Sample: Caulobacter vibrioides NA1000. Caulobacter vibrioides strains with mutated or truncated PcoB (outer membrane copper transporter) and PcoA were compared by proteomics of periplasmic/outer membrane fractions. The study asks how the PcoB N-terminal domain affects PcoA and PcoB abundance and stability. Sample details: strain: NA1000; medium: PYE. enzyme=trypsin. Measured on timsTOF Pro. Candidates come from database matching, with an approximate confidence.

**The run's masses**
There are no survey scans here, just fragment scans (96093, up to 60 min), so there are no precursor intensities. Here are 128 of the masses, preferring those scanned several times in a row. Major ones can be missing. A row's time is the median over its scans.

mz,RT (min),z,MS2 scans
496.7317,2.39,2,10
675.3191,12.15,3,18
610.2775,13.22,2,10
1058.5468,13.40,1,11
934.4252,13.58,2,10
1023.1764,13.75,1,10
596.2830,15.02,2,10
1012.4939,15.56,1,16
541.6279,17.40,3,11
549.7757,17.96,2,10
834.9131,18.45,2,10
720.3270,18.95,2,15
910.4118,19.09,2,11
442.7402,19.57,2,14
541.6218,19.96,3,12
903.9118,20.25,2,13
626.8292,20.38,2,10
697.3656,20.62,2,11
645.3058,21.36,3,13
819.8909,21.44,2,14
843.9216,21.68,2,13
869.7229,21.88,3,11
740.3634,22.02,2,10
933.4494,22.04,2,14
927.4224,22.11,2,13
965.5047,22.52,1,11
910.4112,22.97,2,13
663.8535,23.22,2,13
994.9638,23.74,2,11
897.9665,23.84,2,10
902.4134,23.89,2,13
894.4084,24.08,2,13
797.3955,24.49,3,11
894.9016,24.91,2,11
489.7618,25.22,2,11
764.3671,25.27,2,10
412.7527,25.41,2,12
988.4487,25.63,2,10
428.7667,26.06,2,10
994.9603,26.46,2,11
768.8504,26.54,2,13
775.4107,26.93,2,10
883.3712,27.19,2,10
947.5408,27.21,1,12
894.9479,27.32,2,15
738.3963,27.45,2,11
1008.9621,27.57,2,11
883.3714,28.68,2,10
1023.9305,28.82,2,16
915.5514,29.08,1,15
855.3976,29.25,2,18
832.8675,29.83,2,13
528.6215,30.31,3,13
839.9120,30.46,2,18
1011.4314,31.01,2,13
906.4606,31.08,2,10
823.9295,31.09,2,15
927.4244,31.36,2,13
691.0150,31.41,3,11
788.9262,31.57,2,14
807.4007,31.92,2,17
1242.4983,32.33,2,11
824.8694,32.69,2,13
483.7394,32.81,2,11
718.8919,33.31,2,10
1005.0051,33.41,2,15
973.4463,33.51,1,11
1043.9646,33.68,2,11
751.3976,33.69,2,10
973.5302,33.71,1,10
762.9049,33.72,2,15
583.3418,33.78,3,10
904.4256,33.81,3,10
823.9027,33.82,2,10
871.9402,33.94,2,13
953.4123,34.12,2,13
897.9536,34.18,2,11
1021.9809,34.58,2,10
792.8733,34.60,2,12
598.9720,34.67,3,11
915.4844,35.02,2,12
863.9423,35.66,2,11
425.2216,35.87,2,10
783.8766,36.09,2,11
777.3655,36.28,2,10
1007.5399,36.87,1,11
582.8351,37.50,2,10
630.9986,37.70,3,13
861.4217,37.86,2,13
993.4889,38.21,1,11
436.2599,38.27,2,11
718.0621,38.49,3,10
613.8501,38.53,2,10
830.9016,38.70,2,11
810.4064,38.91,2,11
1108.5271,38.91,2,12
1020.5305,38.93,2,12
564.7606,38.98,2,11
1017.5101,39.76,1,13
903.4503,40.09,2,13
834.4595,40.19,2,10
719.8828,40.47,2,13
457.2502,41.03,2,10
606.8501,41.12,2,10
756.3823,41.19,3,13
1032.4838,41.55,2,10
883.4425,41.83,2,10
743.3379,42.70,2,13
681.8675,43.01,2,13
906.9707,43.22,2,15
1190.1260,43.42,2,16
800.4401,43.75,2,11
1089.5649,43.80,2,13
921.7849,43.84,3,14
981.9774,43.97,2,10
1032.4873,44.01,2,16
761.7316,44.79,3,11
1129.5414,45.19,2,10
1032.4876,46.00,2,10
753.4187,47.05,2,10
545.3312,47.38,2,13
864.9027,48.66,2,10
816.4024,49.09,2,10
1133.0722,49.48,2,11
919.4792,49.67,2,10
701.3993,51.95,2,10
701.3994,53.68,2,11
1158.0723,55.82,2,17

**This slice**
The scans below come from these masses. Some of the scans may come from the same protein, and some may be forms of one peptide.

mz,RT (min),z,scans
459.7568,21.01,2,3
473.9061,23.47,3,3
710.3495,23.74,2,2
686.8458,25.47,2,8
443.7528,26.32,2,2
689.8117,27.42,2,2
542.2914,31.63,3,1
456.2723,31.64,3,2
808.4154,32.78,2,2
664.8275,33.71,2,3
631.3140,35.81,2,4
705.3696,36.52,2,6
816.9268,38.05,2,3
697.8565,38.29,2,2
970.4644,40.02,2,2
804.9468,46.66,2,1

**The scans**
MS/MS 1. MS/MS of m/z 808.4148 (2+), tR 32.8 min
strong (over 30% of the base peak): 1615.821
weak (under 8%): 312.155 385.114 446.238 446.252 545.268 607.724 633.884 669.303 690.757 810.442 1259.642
Match: AAVDAVVAMGVADRDR
Confidence: 0.60
Source protein: Aminoacyl peptidase (CCNA_02753, A0A0H3C9W9), if the peptide is right
Annotation:
mz,ion
1615.82,prec
1259.64,y12
446.25,y3
545.27,y10++

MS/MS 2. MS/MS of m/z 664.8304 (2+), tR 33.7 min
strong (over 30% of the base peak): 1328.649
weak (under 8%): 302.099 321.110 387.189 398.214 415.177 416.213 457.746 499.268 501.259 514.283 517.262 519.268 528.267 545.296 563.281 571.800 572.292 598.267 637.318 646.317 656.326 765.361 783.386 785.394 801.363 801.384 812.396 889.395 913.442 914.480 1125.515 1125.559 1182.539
Match: GEDLLHFTPDGK
Confidence: 0.99
Source protein: Aminoacyl peptidase (CCNA_02753, A0A0H3C9W9)
Annotation:
mz,ion
1328.65,prec
801.38,y7
416.21,y4
913.44,b8
302.10,b3
1125.52,b10
517.26,y5
571.80,y10++
387.19,a4
415.18,b4
499.27,internal-LHFT
914.48,y8
656.33,prec-NH3++
563.28,y10-NH3++
812.40,b7
783.39,y7-H2O
528.27,b5
1125.56,y10-NH3
457.75,y8++
646.32,y6-H2O
1182.54,b11
514.28,y9++

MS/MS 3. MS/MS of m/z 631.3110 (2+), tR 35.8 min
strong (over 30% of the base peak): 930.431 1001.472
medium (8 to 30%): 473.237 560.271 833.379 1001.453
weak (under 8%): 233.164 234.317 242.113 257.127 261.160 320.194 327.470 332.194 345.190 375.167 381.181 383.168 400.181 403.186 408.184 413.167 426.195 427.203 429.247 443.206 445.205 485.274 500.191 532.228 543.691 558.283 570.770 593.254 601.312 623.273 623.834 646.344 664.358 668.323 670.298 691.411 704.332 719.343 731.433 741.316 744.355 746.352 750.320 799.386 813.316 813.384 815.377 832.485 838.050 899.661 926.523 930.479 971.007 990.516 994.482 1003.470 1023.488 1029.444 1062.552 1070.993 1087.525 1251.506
Match: FLAPSWSPDGGK
Confidence: 0.99
Source protein: Aminoacyl peptidase (CCNA_02753, A0A0H3C9W9)
Annotation:
mz,ion
930.43,y9
1001.47,b9
833.38,y8
560.27,y6
473.24,y5
746.35,y7
233.16,a2
815.38,y8-H2O
408.18,y8-H2O++
261.16,b2
429.25,b4
332.19,b3

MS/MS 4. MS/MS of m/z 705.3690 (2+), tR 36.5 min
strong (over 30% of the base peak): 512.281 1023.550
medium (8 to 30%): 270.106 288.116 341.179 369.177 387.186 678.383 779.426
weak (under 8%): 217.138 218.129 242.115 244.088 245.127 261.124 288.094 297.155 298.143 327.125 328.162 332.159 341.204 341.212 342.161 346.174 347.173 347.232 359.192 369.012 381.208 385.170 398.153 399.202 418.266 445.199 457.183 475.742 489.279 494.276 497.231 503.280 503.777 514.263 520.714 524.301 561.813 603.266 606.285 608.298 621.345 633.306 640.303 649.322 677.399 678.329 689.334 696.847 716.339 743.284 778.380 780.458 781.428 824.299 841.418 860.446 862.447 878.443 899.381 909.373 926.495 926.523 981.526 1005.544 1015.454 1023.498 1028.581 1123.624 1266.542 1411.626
Match: ADTVPFTPYATVK
Confidence: 0.99
Source protein: Cytochrome b (CCNA_00506, A0A0H3C607)
Annotation:
mz,ion
1023.55,y9
512.28,y9++
678.38,y6
270.11,b3-H2O
369.18,b4-H2O
288.12,b3
779.43,y7
387.19,b4
418.27,y4
926.50,y8
245.13,internal-PF
359.19,a4
503.28,y9-H2O++
332.16,internal-PYA
561.81,y10++
328.16,internal-PFT-H2O
696.85,prec-NH3++
347.23,y3
261.12,internal-PY
346.17,internal-PFT
1005.54,y9-H2O
381.21,y7-H2O++

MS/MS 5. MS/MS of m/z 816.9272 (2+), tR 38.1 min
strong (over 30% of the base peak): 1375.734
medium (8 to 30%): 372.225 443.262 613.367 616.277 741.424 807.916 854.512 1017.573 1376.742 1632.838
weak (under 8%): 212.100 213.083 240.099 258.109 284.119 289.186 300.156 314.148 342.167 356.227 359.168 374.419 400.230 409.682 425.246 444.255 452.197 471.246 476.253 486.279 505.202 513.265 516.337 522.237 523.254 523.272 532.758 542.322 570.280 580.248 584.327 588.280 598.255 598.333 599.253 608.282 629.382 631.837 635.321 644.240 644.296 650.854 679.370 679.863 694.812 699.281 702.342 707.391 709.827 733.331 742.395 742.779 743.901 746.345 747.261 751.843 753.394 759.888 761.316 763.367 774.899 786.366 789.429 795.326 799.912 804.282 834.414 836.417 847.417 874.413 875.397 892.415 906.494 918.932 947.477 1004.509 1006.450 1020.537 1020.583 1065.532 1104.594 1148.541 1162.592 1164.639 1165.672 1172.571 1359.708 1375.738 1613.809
Match: EQPNFYIQAVAPGAK
Confidence: 0.99
Source protein: Aminoacyl peptidase (CCNA_02753, A0A0H3C9W9)
Annotation:
mz,ion
1632.84,prec
741.42,y8
443.26,y5
613.37,y7
1017.57,y10
854.51,y9
372.23,y4
1376.74,y13 isotope
616.28,b5
807.92,prec-H2O++
599.25,b5-NH3
258.11,b2
1375.74,y13
476.25,internal-YIQA
522.24,internal-PNFY
1164.64,y11
679.86,y13-NH3++
761.32,b6-H2O
598.26,b5-H2O
542.32,y6
635.32,internal-PNFYI
874.41,b7-H2O
875.40,b7-NH3
588.28,a5
892.42,b7
1172.57,b10-H2O
240.10,b2-H2O

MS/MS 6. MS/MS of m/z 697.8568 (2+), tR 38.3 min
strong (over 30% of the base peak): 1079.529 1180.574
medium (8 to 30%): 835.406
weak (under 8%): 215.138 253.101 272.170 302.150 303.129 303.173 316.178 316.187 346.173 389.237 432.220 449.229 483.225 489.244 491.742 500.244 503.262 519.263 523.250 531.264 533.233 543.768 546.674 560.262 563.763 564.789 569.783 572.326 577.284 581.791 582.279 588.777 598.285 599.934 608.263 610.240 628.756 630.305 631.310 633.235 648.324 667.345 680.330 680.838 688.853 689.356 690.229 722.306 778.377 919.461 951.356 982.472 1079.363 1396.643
Match: TLTPFGFQAEQR
Confidence: 0.99
Source protein: Aminoacyl peptidase (CCNA_02753, A0A0H3C9W9)
Annotation:
mz,ion
1079.53,y9
1180.57,y10
835.41,y7
631.31,y5
689.36,prec-H2O++ isotope
688.85,prec-H2O++
582.28,y10-NH3++
982.47,y8
215.14,b2
581.79,y10-H2O++
778.38,y6
316.19,b3
432.22,y3
503.26,y4
303.17,y2
491.74,y8++
302.15,internal-PFG
531.26,y9-H2O++
483.23,y8-NH3++

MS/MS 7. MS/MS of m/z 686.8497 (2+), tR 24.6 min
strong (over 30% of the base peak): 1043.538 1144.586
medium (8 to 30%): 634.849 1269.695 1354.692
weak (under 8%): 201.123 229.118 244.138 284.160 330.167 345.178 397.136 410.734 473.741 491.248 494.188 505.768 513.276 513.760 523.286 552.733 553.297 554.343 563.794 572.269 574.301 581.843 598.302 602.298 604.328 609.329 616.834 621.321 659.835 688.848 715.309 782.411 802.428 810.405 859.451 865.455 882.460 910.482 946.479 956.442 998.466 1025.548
Match: DLTPSGPTIQESK
Confidence: 0.99
Source protein: Aminoacyl peptidase (CCNA_02753, A0A0H3C9W9)
Annotation:
mz,ion
1043.54,y10
1144.59,y11
946.48,y9
859.45,y8
802.43,y7
330.17,b3
201.12,a2
563.79,y11-H2O++
229.12,b2
553.30,internal-PSGPTI
473.74,y9++
491.25,y4
513.76,y10-NH3++
345.18,y3-H2O
882.46,b9
513.28,y10-H2O++
604.33,y5

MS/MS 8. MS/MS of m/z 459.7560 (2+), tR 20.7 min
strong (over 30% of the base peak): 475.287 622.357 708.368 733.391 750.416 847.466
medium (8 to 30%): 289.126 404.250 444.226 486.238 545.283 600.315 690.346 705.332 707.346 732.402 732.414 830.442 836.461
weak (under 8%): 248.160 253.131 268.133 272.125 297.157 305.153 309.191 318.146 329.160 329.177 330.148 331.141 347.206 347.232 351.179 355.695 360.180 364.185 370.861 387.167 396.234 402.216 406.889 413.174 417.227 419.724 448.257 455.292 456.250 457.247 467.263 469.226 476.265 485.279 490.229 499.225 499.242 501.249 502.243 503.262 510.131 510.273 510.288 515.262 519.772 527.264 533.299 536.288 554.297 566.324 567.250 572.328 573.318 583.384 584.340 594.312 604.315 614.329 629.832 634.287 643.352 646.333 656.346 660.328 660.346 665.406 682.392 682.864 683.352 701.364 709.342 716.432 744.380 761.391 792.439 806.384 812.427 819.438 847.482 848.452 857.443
Match: APQFAGVTK
Confidence: 0.99
Source protein: Aminoacyl peptidase (CCNA_02753, A0A0H3C9W9)
Annotation:
mz,ion
847.47,y8
622.36,y6
750.42,y7
475.29,y5
733.39,y7-NH3
830.44,y8-NH3
444.23,b4
732.40,y7-H2O
404.25,y4
600.32,internal-PQFAGV
297.16,b3
248.16,y2
347.23,y3
501.25,internal-PQFAG
515.26,b5

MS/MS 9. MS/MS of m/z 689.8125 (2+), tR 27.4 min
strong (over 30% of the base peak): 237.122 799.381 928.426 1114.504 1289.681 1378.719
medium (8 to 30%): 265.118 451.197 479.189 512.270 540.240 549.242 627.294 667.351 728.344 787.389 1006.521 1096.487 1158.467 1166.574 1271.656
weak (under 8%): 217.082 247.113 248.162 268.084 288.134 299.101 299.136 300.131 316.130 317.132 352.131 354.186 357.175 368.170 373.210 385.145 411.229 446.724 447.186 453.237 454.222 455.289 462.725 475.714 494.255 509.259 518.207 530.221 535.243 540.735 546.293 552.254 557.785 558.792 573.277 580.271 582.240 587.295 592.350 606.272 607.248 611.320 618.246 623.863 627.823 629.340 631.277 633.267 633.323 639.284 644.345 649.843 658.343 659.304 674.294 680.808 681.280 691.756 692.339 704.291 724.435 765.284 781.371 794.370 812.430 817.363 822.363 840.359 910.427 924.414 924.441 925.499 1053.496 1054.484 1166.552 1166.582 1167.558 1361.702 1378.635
Match: TYWEATDTYTK
Confidence: 0.99
Source protein: Aminoacyl peptidase (CCNA_02753, A0A0H3C9W9)
Annotation:
mz,ion
1114.50,y9
799.38,y7
928.43,y8
237.12,a2
728.34,y6
549.24,y9-NH3++
512.27,y4
479.19,internal-YWE
451.20,b3
265.12,b2
627.29,y5
1096.49,y9-H2O
680.81,prec-H2O++
781.37,y7-H2O
639.28,y10++
248.16,y2
316.13,internal-WE
633.27,b5-H2O
288.13,internal-WE-CO
217.08,internal-TD
494.26,y4-H2O
Probable second peptide in the scan: IVIEHLDADPEK/2 at m/z 689.87, with y3 373.21, b4 455.29, y6 674.29, y8 924.44, b9 1006.52, y10 1166.57

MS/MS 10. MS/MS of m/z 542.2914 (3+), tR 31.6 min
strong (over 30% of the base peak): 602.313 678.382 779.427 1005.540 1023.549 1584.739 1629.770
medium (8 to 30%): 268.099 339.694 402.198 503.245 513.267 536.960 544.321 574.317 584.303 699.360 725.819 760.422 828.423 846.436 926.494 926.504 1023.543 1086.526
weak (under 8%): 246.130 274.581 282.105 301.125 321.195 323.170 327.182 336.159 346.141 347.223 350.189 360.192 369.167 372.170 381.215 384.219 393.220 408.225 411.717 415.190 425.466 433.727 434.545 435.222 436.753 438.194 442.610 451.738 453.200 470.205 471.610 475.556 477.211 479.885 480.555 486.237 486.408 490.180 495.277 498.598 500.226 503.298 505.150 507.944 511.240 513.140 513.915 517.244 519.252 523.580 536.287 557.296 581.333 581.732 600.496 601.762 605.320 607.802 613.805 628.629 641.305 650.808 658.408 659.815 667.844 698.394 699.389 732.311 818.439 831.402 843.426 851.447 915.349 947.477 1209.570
Relative to scan 4, the neutral mass is about 215.13 Da heavier. The peaks in common include scan 4's y3, y6, y7, y8 and y9. Shifted by that mass: that scan's b3 to 503.25 (b5 here), b4 to 602.31 (b6 here).
Match: SKADTVPFTPYATVK
Confidence: 0.99
Source protein: Cytochrome b (CCNA_00506, A0A0H3C607)
Annotation:
mz,ion
678.38,y6
602.31,b6
779.43,y7
1005.54,y9-H2O
1023.55,y9
846.44,b8
503.25,b5
584.30,b6-H2O
574.32,a6
402.20,b4
926.49,y8
699.36,b7
828.42,b8-H2O
339.69,y6++
947.48,b9
581.33,y5
536.29,prec-H2O+++
350.19,b7++
818.44,a8
435.22,internal-YATV
381.22,y7-H2O++
347.22,y3

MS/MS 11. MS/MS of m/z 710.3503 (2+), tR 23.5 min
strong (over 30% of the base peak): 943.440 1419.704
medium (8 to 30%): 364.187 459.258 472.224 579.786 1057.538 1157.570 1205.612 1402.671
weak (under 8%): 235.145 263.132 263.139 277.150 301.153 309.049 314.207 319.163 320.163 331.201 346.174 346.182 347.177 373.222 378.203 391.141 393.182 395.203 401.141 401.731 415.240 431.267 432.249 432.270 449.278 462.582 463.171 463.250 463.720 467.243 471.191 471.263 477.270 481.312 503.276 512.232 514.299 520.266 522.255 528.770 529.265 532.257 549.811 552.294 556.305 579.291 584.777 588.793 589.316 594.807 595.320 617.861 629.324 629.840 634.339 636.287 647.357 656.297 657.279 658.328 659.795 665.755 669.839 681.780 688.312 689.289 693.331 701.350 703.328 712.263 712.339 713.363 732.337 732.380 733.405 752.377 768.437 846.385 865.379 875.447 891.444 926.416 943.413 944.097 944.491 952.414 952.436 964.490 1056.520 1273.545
Match: YVTLPNEAHGYR
Confidence: 0.99
Source protein: Aminoacyl peptidase (CCNA_02753, A0A0H3C9W9)
Annotation:
mz,ion
943.44,y8
1419.70,prec
364.19,b3
1157.57,y10
472.22,y8++
459.26,b4-H2O
395.20,y3
579.29,y10++
528.77,y9++
235.15,a2
346.17,b3-H2O
846.39,y7
701.35,prec-H2O++
263.14,b2
1056.52,y9
732.34,y6
926.42,y8-NH3
449.28,a4
477.27,b4
532.26,y4
314.21,internal-VTL
556.31,b5-H2O

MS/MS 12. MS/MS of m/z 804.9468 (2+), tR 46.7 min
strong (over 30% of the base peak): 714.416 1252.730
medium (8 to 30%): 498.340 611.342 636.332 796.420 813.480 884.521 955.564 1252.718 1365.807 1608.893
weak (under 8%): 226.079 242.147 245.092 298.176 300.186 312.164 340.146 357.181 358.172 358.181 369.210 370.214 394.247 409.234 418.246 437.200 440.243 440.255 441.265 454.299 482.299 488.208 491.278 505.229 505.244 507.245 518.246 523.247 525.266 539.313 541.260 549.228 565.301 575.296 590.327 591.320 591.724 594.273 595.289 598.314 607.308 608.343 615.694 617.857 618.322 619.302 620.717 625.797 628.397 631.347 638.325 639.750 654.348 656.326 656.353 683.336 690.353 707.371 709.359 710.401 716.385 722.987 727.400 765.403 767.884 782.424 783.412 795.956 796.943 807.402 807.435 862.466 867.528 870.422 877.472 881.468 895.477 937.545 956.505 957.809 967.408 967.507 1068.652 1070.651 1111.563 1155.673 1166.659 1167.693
Match: ENLPSIAAVSEPILR
Confidence: 0.99
Source protein: Aminoacyl peptidase (CCNA_02753, A0A0H3C9W9)
Annotation:
mz,ion
1252.73,y12
714.42,y6
813.48,y7
884.52,y8
1608.89,prec
955.56,y9
1365.81,y13
636.33,b6-H2O
498.34,y4
796.42,b8
226.08,b2-H2O
1068.65,y10
707.37,b7-H2O
617.86,y12-H2O++
298.18,internal-LPS
437.20,b4-NH3
654.35,b6
340.15,b3-NH3
523.25,b5-H2O
795.96,prec-H2O++
1155.67,y11
541.26,b5
357.18,b3
937.55,y9-H2O
877.47,b9-H2O
1111.56,b11
895.48,b9

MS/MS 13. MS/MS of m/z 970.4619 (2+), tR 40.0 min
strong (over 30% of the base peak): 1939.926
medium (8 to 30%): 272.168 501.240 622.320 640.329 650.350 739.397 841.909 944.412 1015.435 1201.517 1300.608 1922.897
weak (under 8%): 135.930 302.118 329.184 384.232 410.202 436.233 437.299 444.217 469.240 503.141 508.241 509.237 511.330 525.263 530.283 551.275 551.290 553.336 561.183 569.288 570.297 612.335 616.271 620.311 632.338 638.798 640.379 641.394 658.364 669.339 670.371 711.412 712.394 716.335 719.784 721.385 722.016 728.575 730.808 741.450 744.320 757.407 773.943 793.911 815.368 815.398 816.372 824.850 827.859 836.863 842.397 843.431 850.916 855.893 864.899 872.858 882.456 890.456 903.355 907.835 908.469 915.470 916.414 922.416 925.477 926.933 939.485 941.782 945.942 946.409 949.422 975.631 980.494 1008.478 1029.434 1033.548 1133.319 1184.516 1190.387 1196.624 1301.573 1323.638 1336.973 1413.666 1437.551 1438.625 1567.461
Match: ADAPATLVWAEAQDGGDPR
Confidence: 0.99
Source protein: Aminoacyl peptidase (CCNA_02753, A0A0H3C9W9)
Annotation:
mz,ion
1201.52,y11
640.33,b7
739.40,b8
622.32,b7-H2O
1015.44,y10
501.24,y5
272.17,y2
1300.61,y12
841.91,y16++
944.41,y9
925.48,b9
721.39,b8-H2O
744.32,y7
1413.67,y13
612.34,a7
616.27,y6
444.22,y4
1184.52,y11-NH3
509.24,b6-H2O
815.37,y8

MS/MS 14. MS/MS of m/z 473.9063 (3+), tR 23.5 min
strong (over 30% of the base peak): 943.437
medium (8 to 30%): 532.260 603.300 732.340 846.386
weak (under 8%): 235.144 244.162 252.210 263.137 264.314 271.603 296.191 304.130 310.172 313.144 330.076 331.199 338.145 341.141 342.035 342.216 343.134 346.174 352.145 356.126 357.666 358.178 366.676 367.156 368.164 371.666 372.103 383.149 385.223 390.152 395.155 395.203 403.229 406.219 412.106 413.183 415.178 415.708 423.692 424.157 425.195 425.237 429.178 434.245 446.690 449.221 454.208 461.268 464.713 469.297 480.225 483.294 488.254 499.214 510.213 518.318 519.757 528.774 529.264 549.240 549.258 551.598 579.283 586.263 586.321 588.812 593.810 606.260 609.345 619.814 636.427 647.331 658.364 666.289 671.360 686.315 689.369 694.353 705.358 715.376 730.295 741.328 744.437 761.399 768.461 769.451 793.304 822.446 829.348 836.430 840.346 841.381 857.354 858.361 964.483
The same neutral mass as scan 11, at another charge and at about the same time. Shared peaks include that scan's b2, y3, y4, y6, y7, y8, y9++ and y10++.
Match: YVTLPNEAHGYR
Confidence: 0.99
Source protein: Aminoacyl peptidase (CCNA_02753, A0A0H3C9W9)
Annotation:
mz,ion
943.44,y8
603.30,y5
846.39,y7
732.34,y6
532.26,y4
263.14,b2
395.20,y3
528.77,y9++
549.24,internal-PNEAH
829.35,y7-NH3
606.26,internal-PNEAHG
423.69,y7++
346.17,b3-H2O
235.14,a2
586.26,y5-NH3
338.15,internal-EAH
519.76,y9-H2O++
415.18,y7-NH3++
366.68,y6++
579.28,y10++
357.67,y6-H2O++
619.81,y11-H2O++

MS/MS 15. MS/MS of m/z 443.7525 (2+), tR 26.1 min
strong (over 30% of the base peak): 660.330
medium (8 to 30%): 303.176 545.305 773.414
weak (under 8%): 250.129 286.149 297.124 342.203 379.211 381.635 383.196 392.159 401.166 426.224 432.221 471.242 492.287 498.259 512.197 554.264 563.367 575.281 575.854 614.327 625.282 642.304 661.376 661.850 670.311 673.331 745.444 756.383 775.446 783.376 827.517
Match: LIDLEQR
Confidence: 0.99
Source protein: Aminoacyl peptidase (CCNA_02753, A0A0H3C9W9)
Annotation:
mz,ion
660.33,y5
773.41,y6
545.31,y4
303.18,y2
432.22,y3
342.20,b3
286.15,y2-NH3
471.24,internal-IDLE
756.38,y6-NH3

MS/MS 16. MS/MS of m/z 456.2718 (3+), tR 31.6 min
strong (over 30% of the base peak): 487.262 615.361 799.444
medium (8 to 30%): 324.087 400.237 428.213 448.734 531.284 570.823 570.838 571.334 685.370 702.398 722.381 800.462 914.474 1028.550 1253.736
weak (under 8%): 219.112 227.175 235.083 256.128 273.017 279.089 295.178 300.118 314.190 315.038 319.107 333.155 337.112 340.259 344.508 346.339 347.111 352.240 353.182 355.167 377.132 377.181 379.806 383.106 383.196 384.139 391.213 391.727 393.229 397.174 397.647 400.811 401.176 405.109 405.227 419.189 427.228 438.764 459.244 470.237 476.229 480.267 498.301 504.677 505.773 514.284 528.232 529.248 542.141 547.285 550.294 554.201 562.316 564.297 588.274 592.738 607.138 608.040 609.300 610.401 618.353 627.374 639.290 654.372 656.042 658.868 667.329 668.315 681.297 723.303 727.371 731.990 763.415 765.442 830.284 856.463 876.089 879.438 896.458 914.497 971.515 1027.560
Match: LILIDPSKPGTGR
Confidence: 0.99
Source protein: Aminoacyl peptidase (CCNA_02753, A0A0H3C9W9)
Annotation:
mz,ion
799.44,y8
487.26,y5
615.36,y6
914.47,y9
702.40,y7
448.73,y9-H2O++
1253.74,y12
570.82,y11++
685.37,y7-NH3
618.35,y12-H2O++
470.24,y5-NH3
227.18,b2
391.21,y8-H2O++
505.77,y10-NH3++
627.37,y12++
562.32,y11-NH3++
1027.56,y10
514.28,y10++
340.26,b3
896.46,y9-H2O

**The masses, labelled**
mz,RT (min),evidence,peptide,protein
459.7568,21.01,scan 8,APQFAGVTK,Aminoacyl peptidase (A0A0H3C9W9)
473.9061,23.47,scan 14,YVTLPNEAHGYR,Aminoacyl peptidase (A0A0H3C9W9)
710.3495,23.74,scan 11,YVTLPNEAHGYR,Aminoacyl peptidase (A0A0H3C9W9)
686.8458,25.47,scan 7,DLTPSGPTIQESK,Aminoacyl peptidase (A0A0H3C9W9)
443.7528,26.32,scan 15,LIDLEQR,Aminoacyl peptidase (A0A0H3C9W9)
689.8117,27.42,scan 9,TYWEATDTYTK,Aminoacyl peptidase (A0A0H3C9W9)
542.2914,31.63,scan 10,SKADTVPFTPYATVK,Cytochrome b (A0A0H3C607)
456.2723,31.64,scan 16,LILIDPSKPGTGR,Aminoacyl peptidase (A0A0H3C9W9)
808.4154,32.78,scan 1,AAVDAVVAMGVADRDR (uncertain),"Aminoacyl peptidase (A0A0H3C9W9), if the peptide is right"
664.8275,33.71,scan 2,GEDLLHFTPDGK,Aminoacyl peptidase (A0A0H3C9W9)
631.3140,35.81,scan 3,FLAPSWSPDGGK,Aminoacyl peptidase (A0A0H3C9W9)
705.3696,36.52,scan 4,ADTVPFTPYATVK,Cytochrome b (A0A0H3C607)
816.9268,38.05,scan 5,EQPNFYIQAVAPGAK,Aminoacyl peptidase (A0A0H3C9W9)
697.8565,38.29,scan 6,TLTPFGFQAEQR,Aminoacyl peptidase (A0A0H3C9W9)
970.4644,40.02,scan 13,ADAPATLVWAEAQDGGDPR,Aminoacyl peptidase (A0A0H3C9W9)
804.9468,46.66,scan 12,ENLPSIAAVSEPILR,Aminoacyl peptidase (A0A0H3C9W9)

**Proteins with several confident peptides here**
- Scans 2, 3, 5, 6, 7, 8, 9, 11, 12, 13, 14, 15 and 16: 12 peptides of Aminoacyl peptidase (CCNA_02753, A0A0H3C9W9). These scans cover residues 67-81, 126-137, 201-213, 336-354, 377-383, 409-421, 446-457, 519-533, 544-552, 709-731 and 779-790 of its 819 residues. Scan 1 may belong here too.
- Scans 4 and 10: 2 peptides of Cytochrome b (CCNA_00506, A0A0H3C607). These scans cover residues 230-244 of its 426 residues.